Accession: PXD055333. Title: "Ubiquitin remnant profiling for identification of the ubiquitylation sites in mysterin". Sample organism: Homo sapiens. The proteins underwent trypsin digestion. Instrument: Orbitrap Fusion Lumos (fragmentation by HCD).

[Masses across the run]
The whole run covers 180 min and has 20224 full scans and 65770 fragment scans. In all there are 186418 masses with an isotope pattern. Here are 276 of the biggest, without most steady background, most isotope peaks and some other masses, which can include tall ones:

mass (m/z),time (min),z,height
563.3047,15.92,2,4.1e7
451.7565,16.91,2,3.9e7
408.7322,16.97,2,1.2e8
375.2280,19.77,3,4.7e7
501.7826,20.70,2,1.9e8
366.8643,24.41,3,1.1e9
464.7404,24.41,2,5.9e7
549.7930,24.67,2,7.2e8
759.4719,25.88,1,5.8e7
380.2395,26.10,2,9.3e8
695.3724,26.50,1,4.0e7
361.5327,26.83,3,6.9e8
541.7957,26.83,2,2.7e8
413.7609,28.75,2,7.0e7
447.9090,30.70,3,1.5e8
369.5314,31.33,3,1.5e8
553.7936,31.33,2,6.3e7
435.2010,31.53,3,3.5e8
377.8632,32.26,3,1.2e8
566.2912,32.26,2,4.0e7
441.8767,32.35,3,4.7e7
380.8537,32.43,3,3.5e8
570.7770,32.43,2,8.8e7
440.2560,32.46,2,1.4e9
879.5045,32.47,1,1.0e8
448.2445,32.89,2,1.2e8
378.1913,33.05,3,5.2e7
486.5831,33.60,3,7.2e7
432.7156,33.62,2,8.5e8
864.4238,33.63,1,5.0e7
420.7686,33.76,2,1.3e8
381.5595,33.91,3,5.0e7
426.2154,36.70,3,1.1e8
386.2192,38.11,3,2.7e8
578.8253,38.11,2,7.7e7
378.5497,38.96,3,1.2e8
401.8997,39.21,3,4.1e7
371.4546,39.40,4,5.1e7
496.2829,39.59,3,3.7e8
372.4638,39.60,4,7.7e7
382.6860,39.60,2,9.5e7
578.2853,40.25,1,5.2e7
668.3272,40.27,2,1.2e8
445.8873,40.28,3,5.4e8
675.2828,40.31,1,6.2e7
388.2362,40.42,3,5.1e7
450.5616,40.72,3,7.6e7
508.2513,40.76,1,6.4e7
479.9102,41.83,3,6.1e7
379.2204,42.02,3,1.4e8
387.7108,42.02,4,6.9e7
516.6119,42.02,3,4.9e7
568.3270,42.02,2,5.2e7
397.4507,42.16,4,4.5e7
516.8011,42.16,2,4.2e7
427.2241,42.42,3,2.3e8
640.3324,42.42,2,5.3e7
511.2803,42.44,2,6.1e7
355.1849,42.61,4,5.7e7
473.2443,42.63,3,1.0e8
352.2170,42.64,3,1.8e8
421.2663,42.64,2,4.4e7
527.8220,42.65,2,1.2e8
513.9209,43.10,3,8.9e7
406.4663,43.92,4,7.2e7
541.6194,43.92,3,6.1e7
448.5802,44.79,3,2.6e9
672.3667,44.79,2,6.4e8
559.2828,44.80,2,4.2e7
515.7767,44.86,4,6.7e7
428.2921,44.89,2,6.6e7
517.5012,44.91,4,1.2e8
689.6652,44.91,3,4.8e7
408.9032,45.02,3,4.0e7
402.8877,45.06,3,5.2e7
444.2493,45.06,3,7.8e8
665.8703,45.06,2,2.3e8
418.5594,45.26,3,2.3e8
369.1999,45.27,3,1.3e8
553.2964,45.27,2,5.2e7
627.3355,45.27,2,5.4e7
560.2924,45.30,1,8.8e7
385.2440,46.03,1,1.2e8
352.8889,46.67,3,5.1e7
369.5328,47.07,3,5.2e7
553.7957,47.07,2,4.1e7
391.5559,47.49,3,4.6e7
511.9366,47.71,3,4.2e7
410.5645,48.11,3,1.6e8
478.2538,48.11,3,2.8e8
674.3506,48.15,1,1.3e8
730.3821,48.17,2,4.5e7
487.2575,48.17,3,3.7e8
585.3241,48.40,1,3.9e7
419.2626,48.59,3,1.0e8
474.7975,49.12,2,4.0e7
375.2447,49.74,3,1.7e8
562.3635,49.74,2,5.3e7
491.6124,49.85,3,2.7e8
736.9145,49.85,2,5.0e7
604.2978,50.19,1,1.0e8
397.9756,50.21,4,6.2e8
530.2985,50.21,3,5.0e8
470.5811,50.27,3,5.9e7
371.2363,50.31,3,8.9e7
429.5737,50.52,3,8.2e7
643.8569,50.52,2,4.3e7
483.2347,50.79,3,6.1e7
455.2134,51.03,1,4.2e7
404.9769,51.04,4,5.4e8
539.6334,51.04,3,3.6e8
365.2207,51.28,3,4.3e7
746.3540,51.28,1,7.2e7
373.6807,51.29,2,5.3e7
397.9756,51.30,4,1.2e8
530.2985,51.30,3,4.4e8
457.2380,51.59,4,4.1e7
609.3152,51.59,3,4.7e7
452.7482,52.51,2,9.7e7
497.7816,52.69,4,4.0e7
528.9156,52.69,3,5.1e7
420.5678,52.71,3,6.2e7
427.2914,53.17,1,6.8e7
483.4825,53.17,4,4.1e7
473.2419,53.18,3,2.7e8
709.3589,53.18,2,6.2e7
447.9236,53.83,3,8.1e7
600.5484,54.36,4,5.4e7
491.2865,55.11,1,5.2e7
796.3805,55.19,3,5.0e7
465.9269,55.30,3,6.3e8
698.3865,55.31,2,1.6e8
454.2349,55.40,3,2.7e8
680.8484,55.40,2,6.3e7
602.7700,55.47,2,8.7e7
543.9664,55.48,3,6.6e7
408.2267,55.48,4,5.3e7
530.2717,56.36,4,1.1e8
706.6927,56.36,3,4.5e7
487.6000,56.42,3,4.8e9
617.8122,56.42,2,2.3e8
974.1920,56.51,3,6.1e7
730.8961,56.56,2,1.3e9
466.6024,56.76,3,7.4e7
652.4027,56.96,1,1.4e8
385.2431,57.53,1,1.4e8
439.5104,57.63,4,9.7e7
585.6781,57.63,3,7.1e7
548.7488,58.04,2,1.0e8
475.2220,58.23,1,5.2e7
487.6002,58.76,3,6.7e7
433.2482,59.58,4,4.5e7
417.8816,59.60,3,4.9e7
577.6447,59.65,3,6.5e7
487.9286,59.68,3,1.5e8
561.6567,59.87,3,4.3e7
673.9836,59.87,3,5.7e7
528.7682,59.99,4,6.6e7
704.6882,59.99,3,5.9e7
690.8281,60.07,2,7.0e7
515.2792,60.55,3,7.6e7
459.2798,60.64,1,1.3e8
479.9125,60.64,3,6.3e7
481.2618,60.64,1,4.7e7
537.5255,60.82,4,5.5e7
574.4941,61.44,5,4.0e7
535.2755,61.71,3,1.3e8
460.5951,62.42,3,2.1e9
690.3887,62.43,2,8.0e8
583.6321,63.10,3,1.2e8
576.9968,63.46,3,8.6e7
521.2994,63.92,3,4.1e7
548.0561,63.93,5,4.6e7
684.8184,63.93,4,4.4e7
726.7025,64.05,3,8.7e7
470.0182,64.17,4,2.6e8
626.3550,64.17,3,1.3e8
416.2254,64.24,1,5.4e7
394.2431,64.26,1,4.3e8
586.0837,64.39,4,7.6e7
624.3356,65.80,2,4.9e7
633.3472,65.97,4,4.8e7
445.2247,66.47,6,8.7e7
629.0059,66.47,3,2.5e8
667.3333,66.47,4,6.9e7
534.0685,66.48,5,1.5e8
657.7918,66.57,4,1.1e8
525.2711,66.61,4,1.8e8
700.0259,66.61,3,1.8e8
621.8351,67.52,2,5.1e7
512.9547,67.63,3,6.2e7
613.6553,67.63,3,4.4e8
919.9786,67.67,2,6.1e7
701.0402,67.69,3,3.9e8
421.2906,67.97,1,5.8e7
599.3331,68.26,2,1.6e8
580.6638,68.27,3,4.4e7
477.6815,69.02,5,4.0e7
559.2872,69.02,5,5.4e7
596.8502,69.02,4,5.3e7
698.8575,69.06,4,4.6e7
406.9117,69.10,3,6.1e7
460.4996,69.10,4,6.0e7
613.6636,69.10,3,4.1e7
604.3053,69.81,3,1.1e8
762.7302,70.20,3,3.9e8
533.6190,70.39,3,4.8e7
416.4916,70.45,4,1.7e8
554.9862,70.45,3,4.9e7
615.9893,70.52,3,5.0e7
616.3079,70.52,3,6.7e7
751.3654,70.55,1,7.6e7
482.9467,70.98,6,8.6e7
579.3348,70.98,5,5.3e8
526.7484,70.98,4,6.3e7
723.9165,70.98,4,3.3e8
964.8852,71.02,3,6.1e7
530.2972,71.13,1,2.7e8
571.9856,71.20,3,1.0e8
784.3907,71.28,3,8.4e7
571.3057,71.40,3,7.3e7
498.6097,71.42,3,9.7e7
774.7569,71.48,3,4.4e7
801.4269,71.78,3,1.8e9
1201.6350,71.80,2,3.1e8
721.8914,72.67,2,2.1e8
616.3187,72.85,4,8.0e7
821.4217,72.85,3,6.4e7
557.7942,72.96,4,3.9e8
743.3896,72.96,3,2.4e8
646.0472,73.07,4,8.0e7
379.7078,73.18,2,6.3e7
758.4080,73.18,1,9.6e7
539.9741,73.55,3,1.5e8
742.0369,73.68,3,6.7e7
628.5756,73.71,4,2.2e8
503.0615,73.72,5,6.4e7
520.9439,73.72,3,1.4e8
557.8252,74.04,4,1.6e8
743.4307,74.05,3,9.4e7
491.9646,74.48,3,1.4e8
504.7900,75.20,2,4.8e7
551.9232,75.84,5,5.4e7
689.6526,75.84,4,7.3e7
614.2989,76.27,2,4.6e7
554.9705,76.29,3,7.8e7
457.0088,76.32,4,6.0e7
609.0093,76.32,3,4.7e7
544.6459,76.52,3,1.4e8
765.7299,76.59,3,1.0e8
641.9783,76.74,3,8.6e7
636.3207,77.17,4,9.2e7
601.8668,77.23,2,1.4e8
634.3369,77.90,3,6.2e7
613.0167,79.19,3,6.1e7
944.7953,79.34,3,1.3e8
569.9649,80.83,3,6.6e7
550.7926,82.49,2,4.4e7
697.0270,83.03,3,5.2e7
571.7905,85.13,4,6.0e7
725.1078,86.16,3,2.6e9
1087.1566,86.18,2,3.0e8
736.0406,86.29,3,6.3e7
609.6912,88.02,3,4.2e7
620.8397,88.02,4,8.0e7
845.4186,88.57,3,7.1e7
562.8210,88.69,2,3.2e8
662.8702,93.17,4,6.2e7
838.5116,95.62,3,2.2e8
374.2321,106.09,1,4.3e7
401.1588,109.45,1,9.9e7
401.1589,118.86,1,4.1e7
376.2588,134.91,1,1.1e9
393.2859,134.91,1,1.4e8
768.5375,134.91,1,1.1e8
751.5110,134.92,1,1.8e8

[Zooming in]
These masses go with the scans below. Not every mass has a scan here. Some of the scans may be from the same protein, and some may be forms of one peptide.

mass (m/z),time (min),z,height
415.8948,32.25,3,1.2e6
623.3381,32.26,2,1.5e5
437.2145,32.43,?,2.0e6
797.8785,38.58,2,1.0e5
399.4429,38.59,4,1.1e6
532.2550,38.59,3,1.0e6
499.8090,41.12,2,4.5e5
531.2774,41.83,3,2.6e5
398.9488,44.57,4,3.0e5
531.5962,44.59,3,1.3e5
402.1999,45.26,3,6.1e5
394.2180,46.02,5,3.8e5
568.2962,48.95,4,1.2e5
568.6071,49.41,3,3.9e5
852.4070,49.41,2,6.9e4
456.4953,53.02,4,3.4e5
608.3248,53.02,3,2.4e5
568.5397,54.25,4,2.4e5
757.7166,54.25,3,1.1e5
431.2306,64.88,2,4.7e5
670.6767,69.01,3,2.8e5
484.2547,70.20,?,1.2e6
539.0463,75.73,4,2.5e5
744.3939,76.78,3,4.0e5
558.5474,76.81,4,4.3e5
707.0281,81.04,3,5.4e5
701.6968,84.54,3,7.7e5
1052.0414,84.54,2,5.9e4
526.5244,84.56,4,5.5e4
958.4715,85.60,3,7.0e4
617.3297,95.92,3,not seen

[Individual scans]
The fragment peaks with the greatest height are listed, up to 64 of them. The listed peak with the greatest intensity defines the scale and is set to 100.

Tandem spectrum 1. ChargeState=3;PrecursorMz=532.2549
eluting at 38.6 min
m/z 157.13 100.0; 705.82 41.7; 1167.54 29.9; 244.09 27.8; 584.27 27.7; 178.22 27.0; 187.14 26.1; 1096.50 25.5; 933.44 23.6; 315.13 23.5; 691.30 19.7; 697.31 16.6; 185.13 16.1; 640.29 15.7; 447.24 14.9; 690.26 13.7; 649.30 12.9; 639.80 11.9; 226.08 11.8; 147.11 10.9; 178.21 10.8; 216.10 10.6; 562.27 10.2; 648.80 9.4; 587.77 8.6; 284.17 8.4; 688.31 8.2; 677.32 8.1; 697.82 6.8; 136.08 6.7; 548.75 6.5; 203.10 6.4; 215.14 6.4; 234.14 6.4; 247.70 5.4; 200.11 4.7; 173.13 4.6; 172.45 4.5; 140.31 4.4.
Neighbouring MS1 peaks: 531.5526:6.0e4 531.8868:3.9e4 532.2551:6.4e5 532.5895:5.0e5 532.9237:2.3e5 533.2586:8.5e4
Matched peaks:
- 136.08: immonium Y
- 147.11: y1
- 157.13: a2
- 185.13: b2
- 216.10: int(NE-CO)
- 226.08: int(NE-H2O)
- 244.09: int(NE)
- 284.17: y2
- 315.13: int(NEA)
- 447.24: y3
- 548.75: y7^2
- 562.27: y4
- 584.27: y8^2
- 648.80: y9^2
- 649.30: y9^2 13C
- 691.30: y5
- 697.31: y10-NH3^2
- 705.82: y10^2
- 933.44: y6
- 1096.50: y7
- 1167.54: y8
Best hit: AINEAYK[GG]EDYHK (confident)

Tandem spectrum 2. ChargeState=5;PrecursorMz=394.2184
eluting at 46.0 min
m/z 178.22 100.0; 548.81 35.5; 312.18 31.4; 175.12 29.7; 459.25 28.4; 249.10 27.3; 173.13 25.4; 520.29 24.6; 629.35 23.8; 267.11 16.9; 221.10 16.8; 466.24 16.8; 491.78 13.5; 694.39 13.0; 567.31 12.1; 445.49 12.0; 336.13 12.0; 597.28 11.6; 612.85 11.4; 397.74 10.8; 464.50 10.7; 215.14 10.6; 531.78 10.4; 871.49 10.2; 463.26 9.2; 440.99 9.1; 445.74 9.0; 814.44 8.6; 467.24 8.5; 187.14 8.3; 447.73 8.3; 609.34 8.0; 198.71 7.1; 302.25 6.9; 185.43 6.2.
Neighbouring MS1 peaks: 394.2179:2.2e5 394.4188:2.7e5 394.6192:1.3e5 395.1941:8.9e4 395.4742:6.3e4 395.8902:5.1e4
Matched peaks:
- 175.12: y1
- 215.14: a2
- 312.18: y2
- 459.25: y3
- 463.26: y10^3
- 548.81: y8^2
- 612.85: y9^2
- 629.35: y5
- 694.39: y10^2
- 871.49: y6
Best hit: LEHSLYKPQK[GG]GLFHR (probable)

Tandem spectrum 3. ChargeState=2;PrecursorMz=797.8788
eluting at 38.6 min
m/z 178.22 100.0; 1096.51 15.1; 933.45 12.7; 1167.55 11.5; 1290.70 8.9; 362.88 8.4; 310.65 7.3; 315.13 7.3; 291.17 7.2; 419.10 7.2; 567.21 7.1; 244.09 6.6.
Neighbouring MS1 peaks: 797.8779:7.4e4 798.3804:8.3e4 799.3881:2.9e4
Same neutral mass as scan 1, in a different charge state and at about the same time. Shared peaks include that scan's y6, y7 and y8.
Matched peaks:
- 933.45: y6
- 1096.51: y7
- 1167.55: y8
Best hit: AINEAYK[GG]EDYHK (probable)

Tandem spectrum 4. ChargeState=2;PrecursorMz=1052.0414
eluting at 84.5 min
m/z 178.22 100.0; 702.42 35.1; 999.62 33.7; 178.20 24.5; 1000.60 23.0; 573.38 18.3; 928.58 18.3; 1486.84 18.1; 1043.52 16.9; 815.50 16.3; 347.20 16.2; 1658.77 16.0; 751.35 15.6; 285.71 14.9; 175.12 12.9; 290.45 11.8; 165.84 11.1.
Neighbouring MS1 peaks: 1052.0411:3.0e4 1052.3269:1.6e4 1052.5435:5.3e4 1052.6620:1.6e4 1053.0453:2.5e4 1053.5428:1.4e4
Matched peaks:
- 175.12: y1
- 347.20: y3
- 573.38: y5
- 702.42: y6
- 815.50: y7
- 928.58: y8
- 999.62: y9
- 1043.52: prec-NH3^2
Best hit: AMEGAGTDEK[GG]ALIEILATR (probable)

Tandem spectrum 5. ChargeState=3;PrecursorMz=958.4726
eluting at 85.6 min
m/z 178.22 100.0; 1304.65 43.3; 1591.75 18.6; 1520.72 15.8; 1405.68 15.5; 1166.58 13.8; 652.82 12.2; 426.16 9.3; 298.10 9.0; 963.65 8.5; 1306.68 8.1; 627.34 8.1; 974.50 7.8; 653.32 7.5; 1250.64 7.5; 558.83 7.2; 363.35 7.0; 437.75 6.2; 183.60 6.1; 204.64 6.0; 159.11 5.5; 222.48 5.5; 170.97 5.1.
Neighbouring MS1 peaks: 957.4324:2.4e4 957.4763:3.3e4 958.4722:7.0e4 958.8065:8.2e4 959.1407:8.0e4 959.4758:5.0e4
Matched peaks:
- 298.10: b3-H2O
- 426.16: b4-H2O
- 652.82: y11^2
- 1304.65: y11
- 1306.68: y24-NH3^2
- 1405.68: y12
- 1520.72: y13
- 1591.75: y14
Best hit: EDAQVAAEILEIADTPSGDK[GG]TSLETR (possible)

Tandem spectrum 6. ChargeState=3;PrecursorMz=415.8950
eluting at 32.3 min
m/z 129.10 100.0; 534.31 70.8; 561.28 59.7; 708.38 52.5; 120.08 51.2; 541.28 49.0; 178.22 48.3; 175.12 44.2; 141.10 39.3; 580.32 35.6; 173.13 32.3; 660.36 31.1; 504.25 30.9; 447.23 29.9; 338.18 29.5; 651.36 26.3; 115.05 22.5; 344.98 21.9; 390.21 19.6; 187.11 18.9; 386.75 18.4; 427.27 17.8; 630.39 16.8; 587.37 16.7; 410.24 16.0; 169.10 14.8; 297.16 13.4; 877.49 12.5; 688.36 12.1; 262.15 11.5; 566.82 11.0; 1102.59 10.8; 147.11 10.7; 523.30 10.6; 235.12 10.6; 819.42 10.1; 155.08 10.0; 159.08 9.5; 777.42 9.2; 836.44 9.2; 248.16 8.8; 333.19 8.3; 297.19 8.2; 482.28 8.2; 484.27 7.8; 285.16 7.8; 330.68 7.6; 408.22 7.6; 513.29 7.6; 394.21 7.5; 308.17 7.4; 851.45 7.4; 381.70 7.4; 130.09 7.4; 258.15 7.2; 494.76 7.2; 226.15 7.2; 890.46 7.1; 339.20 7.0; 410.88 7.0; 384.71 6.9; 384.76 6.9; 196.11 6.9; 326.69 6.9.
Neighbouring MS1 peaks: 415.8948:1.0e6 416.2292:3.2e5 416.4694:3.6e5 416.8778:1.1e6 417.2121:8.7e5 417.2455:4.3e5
Matched peaks:
- 175.12: y1
- 338.18: y2
- 339.20: b3
- 410.24: b4
- 566.82: y9^2
- 580.32: y3
- 651.36: y4
- 708.38: y5
- 819.42: y6-NH3
- 836.44: y6
- 890.46: y7-NH3
Best hit: [Acetyl]-AKPAQGAK[GG]YR (confident)

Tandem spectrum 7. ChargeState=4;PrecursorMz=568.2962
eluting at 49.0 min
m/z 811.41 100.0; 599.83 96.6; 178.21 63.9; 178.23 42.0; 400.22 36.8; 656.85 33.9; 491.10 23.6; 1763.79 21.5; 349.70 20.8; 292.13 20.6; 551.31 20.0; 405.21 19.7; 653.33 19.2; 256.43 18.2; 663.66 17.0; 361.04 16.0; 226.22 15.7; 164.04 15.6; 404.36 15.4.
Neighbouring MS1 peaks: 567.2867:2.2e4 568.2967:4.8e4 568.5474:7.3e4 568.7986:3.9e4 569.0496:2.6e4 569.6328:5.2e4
Matched peaks:
- 400.22: y10^3
- 551.31: y9^2
- 599.83: y10^2
- 656.85: y11^2
- 811.41: b8
Best hit: GTVRPANDFNPDADAK[GG]ALRK (possible); GTVRPANDFNPDADAKALRK[GG] (unlikely)

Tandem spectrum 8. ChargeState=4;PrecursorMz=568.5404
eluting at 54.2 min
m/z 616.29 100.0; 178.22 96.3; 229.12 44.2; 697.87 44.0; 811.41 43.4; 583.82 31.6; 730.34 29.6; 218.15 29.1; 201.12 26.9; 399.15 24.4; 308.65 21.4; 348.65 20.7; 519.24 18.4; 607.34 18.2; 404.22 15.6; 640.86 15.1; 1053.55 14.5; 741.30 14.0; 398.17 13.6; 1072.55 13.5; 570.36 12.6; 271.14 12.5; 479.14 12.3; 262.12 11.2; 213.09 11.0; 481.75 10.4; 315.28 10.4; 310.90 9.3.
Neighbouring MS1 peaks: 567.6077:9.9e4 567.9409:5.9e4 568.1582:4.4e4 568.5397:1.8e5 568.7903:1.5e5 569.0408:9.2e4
Matched peaks:
- 201.12: a2
- 213.09: int(PD)
- 218.15: y2
- 229.12: b2
- 262.12: int(FN)
- 308.65: y6^2
- 398.17: int(PAND)
- 399.15: int(PDAD)
- 404.22: y4
- 519.24: y5
- 616.29: y6
- 697.87: b12^2
- 730.34: y7
Best hit: VELK[GG]GTVRPANDFNPDADAK (probable)

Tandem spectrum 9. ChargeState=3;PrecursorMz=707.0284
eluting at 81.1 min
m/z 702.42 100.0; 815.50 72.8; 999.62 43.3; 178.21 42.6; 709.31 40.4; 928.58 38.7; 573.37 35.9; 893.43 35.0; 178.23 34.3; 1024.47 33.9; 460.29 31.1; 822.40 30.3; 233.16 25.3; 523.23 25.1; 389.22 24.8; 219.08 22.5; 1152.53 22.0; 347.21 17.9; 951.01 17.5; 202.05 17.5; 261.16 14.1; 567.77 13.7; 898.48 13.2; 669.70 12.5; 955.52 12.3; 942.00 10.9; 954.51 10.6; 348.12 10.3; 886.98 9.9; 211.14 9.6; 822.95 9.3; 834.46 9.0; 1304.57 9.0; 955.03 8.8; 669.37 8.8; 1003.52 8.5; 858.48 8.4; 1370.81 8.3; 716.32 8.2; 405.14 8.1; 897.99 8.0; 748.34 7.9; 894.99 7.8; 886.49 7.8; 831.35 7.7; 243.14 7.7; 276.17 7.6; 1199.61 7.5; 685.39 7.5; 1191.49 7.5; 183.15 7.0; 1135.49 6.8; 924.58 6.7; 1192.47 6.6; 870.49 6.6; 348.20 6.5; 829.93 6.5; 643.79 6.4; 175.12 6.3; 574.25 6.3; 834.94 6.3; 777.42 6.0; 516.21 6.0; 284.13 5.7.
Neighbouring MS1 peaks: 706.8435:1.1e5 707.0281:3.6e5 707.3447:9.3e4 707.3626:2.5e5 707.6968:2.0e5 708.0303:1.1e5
Against scan 4, this peptide measures about 16.00 Da heavier. Shared peaks include scan 4's y1, y3, y5, y6, y7, y8 and y9.
Matched peaks:
- 175.12: y1
- 219.08: b2
- 243.14: int(IE)
- 276.17: y2
- 347.21: y3
- 348.12: b3
- 405.14: b4
- 460.29: y4
- 573.37: y5
- 643.79: b12-H2O^2
- 685.39: y6-NH3
- 702.42: y6
- 815.50: y7
- 886.49: y16^2
- 928.58: y8
- 942.00: y17-H2O^2
- 951.01: y17^2
- 999.62: y9
- 1191.49: b11
- 1304.57: b12
- 1370.81: y11
Best hit: AM[Oxidation]EGAGTDEK[GG]ALIEILATR (confident)
Likely also present: FLQMALWSC[Carbamidomethyl]TR (2+, m/z 706.84): b2 261.16, b3 389.22, y4 523.23, y5 709.31, y6 822.40, y7 893.43, y8 1024.47, y9 1152.53

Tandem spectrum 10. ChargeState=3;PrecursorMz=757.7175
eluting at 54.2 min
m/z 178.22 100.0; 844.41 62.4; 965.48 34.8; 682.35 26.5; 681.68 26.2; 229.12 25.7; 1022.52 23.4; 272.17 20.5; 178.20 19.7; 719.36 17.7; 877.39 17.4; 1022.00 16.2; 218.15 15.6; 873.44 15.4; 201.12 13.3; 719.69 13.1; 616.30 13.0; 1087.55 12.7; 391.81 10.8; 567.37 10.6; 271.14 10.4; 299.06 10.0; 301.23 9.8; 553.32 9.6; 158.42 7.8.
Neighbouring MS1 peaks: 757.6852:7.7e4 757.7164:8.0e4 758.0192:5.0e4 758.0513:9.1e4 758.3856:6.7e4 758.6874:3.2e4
Same neutral mass as scan 8, at another charge and at about the same time. Shared peaks include that scan's b2, y2 and y6.
Matched peaks:
- 201.12: a2
- 218.15: y2
- 229.12: b2
- 616.30: y6
- 681.68: y18^3
- 844.41: y16^2
- 965.48: y17^2
Best hit: VELK[GG]GTVRPANDFNPDADAK (probable)

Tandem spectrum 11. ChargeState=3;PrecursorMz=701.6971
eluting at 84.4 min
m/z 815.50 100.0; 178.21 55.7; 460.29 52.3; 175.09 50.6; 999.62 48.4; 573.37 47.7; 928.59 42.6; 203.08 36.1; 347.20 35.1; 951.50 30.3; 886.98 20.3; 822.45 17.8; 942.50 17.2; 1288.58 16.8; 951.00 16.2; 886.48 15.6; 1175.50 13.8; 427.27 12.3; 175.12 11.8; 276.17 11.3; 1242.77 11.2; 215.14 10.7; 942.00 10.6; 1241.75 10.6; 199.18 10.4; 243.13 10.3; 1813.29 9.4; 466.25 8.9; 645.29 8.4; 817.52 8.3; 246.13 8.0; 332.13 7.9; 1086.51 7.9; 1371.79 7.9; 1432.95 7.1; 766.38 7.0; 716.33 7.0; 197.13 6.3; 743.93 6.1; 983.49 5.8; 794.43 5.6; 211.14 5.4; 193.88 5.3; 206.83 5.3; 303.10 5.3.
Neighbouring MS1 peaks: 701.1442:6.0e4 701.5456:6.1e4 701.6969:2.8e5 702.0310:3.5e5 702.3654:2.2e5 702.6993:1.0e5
The same neutral mass as scan 4, in a different charge state and at about the same time. The peaks in common include that scan's y1, y3, y5, y7, y8 and y9.
Matched peaks:
- 175.09: a2
- 175.12: y1
- 203.08: b2
- 215.14: int(IE-CO)
- 243.13: int(IE)
- 276.17: y2
- 332.13: b3
- 347.20: y3
- 427.27: int(K[GG]AL)
- 460.29: y4
- 573.37: y5
- 815.50: y7
- 822.45: y14^2
- 886.48: y16^2
- 886.98: y16^2 13C
- 928.59: y8
- 942.00: y17-H2O^2
- 942.50: y17-NH3^2
- 951.00: y17^2
- 951.50: y17^2 13C
- 999.62: y9
- 1175.50: b11
- 1241.75: y10
- 1288.58: b12
Best hit: AMEGAGTDEK[GG]ALIEILATR (confident)

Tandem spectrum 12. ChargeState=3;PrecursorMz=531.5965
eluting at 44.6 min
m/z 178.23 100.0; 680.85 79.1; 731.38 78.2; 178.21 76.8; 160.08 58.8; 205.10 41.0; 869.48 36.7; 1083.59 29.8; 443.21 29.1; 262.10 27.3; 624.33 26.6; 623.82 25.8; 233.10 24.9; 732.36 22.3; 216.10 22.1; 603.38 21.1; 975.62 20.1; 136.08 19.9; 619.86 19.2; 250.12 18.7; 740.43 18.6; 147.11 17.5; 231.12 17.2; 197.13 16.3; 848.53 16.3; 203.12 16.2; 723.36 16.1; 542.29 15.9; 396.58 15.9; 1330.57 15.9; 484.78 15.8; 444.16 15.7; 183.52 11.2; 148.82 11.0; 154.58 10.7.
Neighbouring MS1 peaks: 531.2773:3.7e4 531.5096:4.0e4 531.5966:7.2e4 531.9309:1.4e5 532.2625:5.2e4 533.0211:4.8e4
Matched peaks:
- 136.08: immonium Y
- 147.11: y1
- 205.10: a2
- 216.10: int(TN)
- 233.10: b2
- 484.78: y7^2
- 542.29: y8^2
- 603.38: y4
- 623.82: y9^2
- 624.33: y9^2 13C
- 680.85: y10^2
- 731.38: y11^2
- 740.43: y5
- 869.48: y6
- 1083.59: y8
Best hit: MTNYDVEHTIK[GG]K (probable); MTNYDVEHTIKK[GG] (unlikely)

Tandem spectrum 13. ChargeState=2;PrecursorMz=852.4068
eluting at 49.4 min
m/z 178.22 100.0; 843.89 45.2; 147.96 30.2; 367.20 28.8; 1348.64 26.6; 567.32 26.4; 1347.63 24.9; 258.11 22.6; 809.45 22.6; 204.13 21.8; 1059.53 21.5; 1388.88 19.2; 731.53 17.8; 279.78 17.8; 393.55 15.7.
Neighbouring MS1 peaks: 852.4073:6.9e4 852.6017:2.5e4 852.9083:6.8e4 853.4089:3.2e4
Matched peaks:
- 204.13: y2
- 258.11: b2
- 367.20: y3
- 567.32: y5
- 809.45: y6
- 843.89: prec-NH3^2
- 1059.53: y8
- 1347.63: y10
- 1348.64: y10 13C
Best hit: QEVC[Carbamidomethyl]QSYK[GG]SLYGK (confident)

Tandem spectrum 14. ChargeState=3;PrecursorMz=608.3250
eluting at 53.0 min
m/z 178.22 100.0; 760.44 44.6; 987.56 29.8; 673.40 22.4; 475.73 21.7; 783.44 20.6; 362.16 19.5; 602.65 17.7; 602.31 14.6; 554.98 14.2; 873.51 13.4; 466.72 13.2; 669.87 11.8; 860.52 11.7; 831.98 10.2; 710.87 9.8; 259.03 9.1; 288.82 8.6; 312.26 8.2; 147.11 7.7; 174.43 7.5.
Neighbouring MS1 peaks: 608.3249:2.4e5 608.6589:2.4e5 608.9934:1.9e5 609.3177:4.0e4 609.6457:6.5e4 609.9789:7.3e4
Matched peaks:
- 147.11: y1
- 362.16: b6^2
- 466.72: b8-H2O^2
- 475.73: b8^2
- 554.98: y14^3
- 602.31: prec-H2O^3
- 602.65: prec-NH3^3
- 669.87: y11^2
- 673.40: y5
- 760.44: y6
- 783.44: y13^2
- 831.98: y14^2
- 873.51: y7
- 987.56: y8
Best hit: C[Carbamidomethyl]PNLTHLNLSGNK[GG]IK (probable)

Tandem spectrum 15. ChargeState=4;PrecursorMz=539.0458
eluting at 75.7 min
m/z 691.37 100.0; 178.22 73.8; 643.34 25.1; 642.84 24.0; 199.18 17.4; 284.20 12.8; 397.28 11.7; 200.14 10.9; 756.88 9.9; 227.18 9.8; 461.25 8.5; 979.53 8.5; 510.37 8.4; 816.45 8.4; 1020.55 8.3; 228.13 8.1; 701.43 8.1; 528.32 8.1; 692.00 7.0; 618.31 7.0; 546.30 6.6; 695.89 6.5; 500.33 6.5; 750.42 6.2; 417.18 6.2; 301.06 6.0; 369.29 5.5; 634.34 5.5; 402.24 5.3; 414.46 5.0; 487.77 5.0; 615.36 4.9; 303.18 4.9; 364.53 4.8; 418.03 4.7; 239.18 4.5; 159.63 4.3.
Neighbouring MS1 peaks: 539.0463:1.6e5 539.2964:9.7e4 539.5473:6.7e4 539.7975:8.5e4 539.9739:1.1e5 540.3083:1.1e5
Matched peaks:
- 199.18: a2
- 227.18: b2
- 284.20: int(ILG)
- 397.28: b4
- 461.25: y11^3
- 510.37: b5
- 642.84: y10^2
- 643.34: y10^2 13C
- 691.37: y11^2
- 701.43: y5
- 756.88: y12^2
- 816.45: y6
- 979.53: y7
- 1020.55: y17^2
Best hit: LILGLMMPPAHYDAK[GG]QLK (probable)

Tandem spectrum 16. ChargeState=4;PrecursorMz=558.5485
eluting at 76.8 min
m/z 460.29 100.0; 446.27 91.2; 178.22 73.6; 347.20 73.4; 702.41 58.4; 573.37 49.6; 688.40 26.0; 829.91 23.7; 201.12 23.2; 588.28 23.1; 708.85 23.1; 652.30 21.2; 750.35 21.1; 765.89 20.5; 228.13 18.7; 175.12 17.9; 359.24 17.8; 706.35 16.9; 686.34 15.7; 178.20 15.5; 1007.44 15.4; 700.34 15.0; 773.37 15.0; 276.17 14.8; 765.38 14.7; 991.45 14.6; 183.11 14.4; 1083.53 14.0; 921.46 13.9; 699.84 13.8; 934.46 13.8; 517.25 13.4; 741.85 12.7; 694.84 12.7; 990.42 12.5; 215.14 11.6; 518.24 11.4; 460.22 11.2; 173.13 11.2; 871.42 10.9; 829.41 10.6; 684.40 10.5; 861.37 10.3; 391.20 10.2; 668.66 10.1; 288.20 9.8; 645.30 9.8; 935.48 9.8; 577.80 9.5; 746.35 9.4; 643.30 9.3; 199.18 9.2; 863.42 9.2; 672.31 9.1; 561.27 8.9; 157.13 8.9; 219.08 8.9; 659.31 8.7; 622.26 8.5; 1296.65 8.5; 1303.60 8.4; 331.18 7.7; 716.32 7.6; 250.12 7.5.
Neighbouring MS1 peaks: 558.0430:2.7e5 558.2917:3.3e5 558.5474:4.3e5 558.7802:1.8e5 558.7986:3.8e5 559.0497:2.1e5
Relative to scan 11, this peptide measures about 128.10 Da heavier. Recurring here: that scan's y1, y2, y3, y4 and y5. Shifted by that mass: that scan's b2 to 331.18 (b3 here), b3 to 460.22 (b4 here), b11 to 1303.60 (b12 here).
Matched peaks:
- 175.12: y1
- 183.11: b2-NH3
- 250.12: b5-H2O^2
- 276.17: y2
- 331.18: b3
- 347.20: y3
- 460.22: b4
- 460.29: y4
- 517.25: b5
- 573.37: y5
- 588.28: b6
- 643.30: b12-H2O^2
- 645.30: b7
- 652.30: b12^2
- 684.40: y6-H2O
- 699.84: b13-H2O^2
- 700.34: b13-NH3^2
- 702.41: y6
- 708.85: b13^2
- 746.35: b8
- 765.38: b14^2
- 829.91: b15^2
- 861.37: b9
- 990.42: b10
- 1303.60: b12
Best hit: KAMEGAGTDEK[GG]ALIEILATR (confident)

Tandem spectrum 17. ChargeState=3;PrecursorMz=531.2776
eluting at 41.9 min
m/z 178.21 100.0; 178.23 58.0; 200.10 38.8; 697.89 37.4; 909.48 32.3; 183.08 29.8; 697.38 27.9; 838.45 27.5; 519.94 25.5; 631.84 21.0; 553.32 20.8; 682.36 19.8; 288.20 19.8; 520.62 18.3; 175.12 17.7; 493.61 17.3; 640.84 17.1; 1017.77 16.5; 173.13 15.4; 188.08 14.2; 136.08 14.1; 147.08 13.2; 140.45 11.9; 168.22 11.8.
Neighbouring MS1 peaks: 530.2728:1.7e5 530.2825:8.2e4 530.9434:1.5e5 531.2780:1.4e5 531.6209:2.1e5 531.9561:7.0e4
Matched peaks: -
Best hit: no confident match

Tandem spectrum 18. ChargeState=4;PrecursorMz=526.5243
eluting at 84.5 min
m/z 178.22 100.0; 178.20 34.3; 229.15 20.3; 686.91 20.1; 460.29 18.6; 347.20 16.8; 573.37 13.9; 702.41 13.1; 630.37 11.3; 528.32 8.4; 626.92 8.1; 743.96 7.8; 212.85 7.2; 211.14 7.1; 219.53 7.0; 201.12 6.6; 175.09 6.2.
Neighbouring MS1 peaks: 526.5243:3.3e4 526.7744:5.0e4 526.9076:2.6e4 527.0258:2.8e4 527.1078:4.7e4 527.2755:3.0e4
Same neutral mass as scan 4, in a different charge state and at about the same time. Recurring here: that scan's y3, y5 and y6.
Matched peaks:
- 175.09: a2
- 347.20: y3
- 460.29: y4
- 573.37: y5
- 702.41: y6
Best hit: AMEGAGTDEK[GG]ALIEILATR (possible)

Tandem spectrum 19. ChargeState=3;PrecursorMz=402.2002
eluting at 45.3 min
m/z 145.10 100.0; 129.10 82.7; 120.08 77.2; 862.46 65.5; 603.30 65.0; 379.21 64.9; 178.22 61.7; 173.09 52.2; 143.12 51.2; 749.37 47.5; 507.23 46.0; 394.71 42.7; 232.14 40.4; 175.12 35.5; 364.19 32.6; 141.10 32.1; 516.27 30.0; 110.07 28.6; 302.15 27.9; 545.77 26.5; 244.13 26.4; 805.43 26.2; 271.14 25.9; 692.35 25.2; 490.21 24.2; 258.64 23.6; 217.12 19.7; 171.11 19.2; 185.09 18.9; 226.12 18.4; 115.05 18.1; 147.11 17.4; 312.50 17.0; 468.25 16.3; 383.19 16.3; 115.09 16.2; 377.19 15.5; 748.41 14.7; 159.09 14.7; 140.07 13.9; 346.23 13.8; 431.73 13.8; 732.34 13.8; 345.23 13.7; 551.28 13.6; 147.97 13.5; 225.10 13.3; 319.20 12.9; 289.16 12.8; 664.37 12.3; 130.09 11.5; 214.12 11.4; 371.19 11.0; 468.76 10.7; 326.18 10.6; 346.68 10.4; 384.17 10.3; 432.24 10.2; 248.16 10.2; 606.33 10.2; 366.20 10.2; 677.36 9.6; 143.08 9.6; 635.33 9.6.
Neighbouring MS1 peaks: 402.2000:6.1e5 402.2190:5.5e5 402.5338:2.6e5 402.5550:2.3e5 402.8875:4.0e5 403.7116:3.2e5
Matched peaks:
- 110.07: immonium H
- 120.08: immonium F
- 175.12: y1
- 185.09: a2
- 232.14: y2
- 258.64: y4^2
- 302.15: y5^2
- 379.21: y3
- 507.23: b8-NH3^2
- 516.27: y4
- 603.30: y5
Best hit: [Gln->pyro-Glu]-QTFK[GG]SHFGR (confident)

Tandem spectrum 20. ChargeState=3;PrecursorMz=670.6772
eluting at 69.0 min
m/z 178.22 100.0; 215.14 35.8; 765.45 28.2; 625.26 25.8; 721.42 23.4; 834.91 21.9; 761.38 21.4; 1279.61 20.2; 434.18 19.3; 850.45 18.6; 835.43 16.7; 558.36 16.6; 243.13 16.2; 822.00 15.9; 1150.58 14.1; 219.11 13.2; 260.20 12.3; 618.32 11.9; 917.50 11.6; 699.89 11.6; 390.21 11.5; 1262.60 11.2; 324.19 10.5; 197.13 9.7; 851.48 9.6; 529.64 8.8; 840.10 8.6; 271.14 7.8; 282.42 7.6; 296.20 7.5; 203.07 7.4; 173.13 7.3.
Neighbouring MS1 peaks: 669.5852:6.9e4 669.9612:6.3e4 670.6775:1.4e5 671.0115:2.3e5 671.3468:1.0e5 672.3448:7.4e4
Matched peaks:
- 215.14: a2
- 243.13: b2
- 260.20: y2
- 324.19: b3-H2O
- 558.36: y5
- 618.32: int(VFK[GG]E)
- 721.42: y6
- 761.38: y12^2
- 834.91: y13^2
- 850.45: y7
- 1150.58: y10
- 1262.60: y11-NH3
- 1279.61: y11
Best hit: ELVFK[GG]EDGQEYAQVIK (confident)

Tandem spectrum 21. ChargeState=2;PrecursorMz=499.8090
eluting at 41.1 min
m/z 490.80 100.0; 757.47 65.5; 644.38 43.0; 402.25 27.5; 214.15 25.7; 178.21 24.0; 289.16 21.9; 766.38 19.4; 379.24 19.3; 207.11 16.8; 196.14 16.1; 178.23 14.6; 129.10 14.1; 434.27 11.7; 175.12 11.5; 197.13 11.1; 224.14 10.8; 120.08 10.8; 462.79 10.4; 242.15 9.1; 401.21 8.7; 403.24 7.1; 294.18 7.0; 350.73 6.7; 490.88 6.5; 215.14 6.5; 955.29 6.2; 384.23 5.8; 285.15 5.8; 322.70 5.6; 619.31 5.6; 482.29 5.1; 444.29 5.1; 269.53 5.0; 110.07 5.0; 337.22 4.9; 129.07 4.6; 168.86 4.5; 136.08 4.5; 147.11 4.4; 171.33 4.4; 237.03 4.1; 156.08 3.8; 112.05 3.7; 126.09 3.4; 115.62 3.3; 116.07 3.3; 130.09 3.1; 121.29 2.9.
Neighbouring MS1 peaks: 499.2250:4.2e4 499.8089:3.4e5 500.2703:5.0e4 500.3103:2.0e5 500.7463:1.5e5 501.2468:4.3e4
Matched peaks:
- 175.12: y1
- 214.15: a2
- 224.14: b2-H2O
- 242.15: b2
- 289.16: y2
- 322.70: y4^2
- 337.22: b3-H2O
- 379.24: y5^2
- 402.25: y3
- 490.80: prec-H2O^2
- 644.38: y4
- 757.47: y5
Best hit: QIIK[GG]LNR (probable)

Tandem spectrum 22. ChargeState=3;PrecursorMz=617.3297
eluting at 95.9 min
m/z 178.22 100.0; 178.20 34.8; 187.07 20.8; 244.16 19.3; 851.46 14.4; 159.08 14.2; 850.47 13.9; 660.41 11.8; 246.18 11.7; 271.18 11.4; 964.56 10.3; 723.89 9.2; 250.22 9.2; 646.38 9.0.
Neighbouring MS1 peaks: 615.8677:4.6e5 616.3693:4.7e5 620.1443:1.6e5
Matched peaks:
- 159.08: a2
- 187.07: b2
- 246.18: y2
- 646.38: y10^2
- 660.41: y6
- 723.89: y12-NH3^2
Best hit: GELSGDFEK[GG]LMLAVVK (probable)

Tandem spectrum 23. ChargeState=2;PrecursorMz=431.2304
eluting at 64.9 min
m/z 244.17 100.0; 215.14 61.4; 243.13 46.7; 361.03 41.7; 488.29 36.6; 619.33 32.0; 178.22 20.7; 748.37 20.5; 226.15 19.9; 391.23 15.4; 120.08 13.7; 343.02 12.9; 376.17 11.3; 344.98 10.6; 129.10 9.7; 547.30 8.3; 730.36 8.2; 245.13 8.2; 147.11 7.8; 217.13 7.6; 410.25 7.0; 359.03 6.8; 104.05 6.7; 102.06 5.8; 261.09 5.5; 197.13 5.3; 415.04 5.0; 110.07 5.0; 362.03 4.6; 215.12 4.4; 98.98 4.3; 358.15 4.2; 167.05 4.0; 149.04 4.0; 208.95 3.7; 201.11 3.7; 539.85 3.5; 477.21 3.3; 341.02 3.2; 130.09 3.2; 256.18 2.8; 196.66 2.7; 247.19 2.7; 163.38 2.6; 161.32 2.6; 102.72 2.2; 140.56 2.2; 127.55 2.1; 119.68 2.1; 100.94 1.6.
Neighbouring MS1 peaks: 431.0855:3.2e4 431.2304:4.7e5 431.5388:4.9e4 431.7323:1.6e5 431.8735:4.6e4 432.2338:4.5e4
Matched peaks: -
Best hit: unknown

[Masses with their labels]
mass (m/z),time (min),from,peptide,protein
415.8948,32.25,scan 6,[Acetyl]-AKPAQGAK[GG]YR,ANXA6
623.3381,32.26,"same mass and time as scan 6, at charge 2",[Acetyl]-AKPAQGAK[GG]YR,ANXA6
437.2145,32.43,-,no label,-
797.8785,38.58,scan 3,AINEAYK[GG]EDYHK,ANXA6
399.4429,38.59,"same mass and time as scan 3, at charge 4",AINEAYK[GG]EDYHK,ANXA6
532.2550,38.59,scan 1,AINEAYK[GG]EDYHK,ANXA6
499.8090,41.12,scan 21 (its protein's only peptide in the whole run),QIIK[GG]LNR,MFF (rests on one peptide)
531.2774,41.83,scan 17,no label,-
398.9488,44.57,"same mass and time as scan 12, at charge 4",MTNYDVEHTIK[GG]K (site uncertain),ANXA6
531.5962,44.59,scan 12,MTNYDVEHTIK[GG]K (site uncertain),ANXA6
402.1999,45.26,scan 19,[Gln->pyro-Glu]-QTFK[GG]SHFGR,ANXA6
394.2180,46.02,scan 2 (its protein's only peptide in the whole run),LEHSLYKPQK[GG]GLFHR,ABRAXAS1 (rests on one peptide)
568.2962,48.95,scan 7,GTVRPANDFNPDADAK[GG]ALRK (only a guess),"ANXA6, if the peptide is right"
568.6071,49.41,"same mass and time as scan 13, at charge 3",QEVC[Carbamidomethyl]QSYK[GG]SLYGK,ANXA6
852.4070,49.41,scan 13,QEVC[Carbamidomethyl]QSYK[GG]SLYGK,ANXA6
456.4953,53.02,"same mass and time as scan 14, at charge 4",C[Carbamidomethyl]PNLTHLNLSGNK[GG]IK,ANP32A
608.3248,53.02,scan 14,C[Carbamidomethyl]PNLTHLNLSGNK[GG]IK,ANP32A
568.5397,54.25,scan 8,VELK[GG]GTVRPANDFNPDADAK,ANXA6
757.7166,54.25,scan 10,VELK[GG]GTVRPANDFNPDADAK,ANXA6
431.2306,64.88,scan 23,no label,-
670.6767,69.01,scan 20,ELVFK[GG]EDGQEYAQVIK,EIF1AX (or a close relative)
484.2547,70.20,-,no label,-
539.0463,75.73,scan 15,LILGLMMPPAHYDAK[GG]QLK,ANXA6
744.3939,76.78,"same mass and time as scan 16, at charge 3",KAMEGAGTDEK[GG]ALIEILATR,ANXA6
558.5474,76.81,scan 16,KAMEGAGTDEK[GG]ALIEILATR,ANXA6
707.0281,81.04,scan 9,AM[Oxidation]EGAGTDEK[GG]ALIEILATR,ANXA6
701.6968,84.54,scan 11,AMEGAGTDEK[GG]ALIEILATR,ANXA6
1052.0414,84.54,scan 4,AMEGAGTDEK[GG]ALIEILATR,ANXA6
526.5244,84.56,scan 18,AMEGAGTDEK[GG]ALIEILATR (uncertain),"ANXA6, if the peptide is right"
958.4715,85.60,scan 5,EDAQVAAEILEIADTPSGDK[GG]TSLETR (uncertain),"ANXA6, if the peptide is right"
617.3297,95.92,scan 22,GELSGDFEK[GG]LMLAVVK,ANXA6

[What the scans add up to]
- Scans 1, 3, 4, 6, 8, 9, 10, 11, 12, 13, 15, 16, 19 and 22: 10 peptides of Annexin A6 (ANXA6, P08133). These scans cover residues 2-11, 56-68, 232-247, 351-370, 403-411, 428-465, 472-483 and 569-580 of its 673 residues. Scans 5, 7 and 18 may belong here too.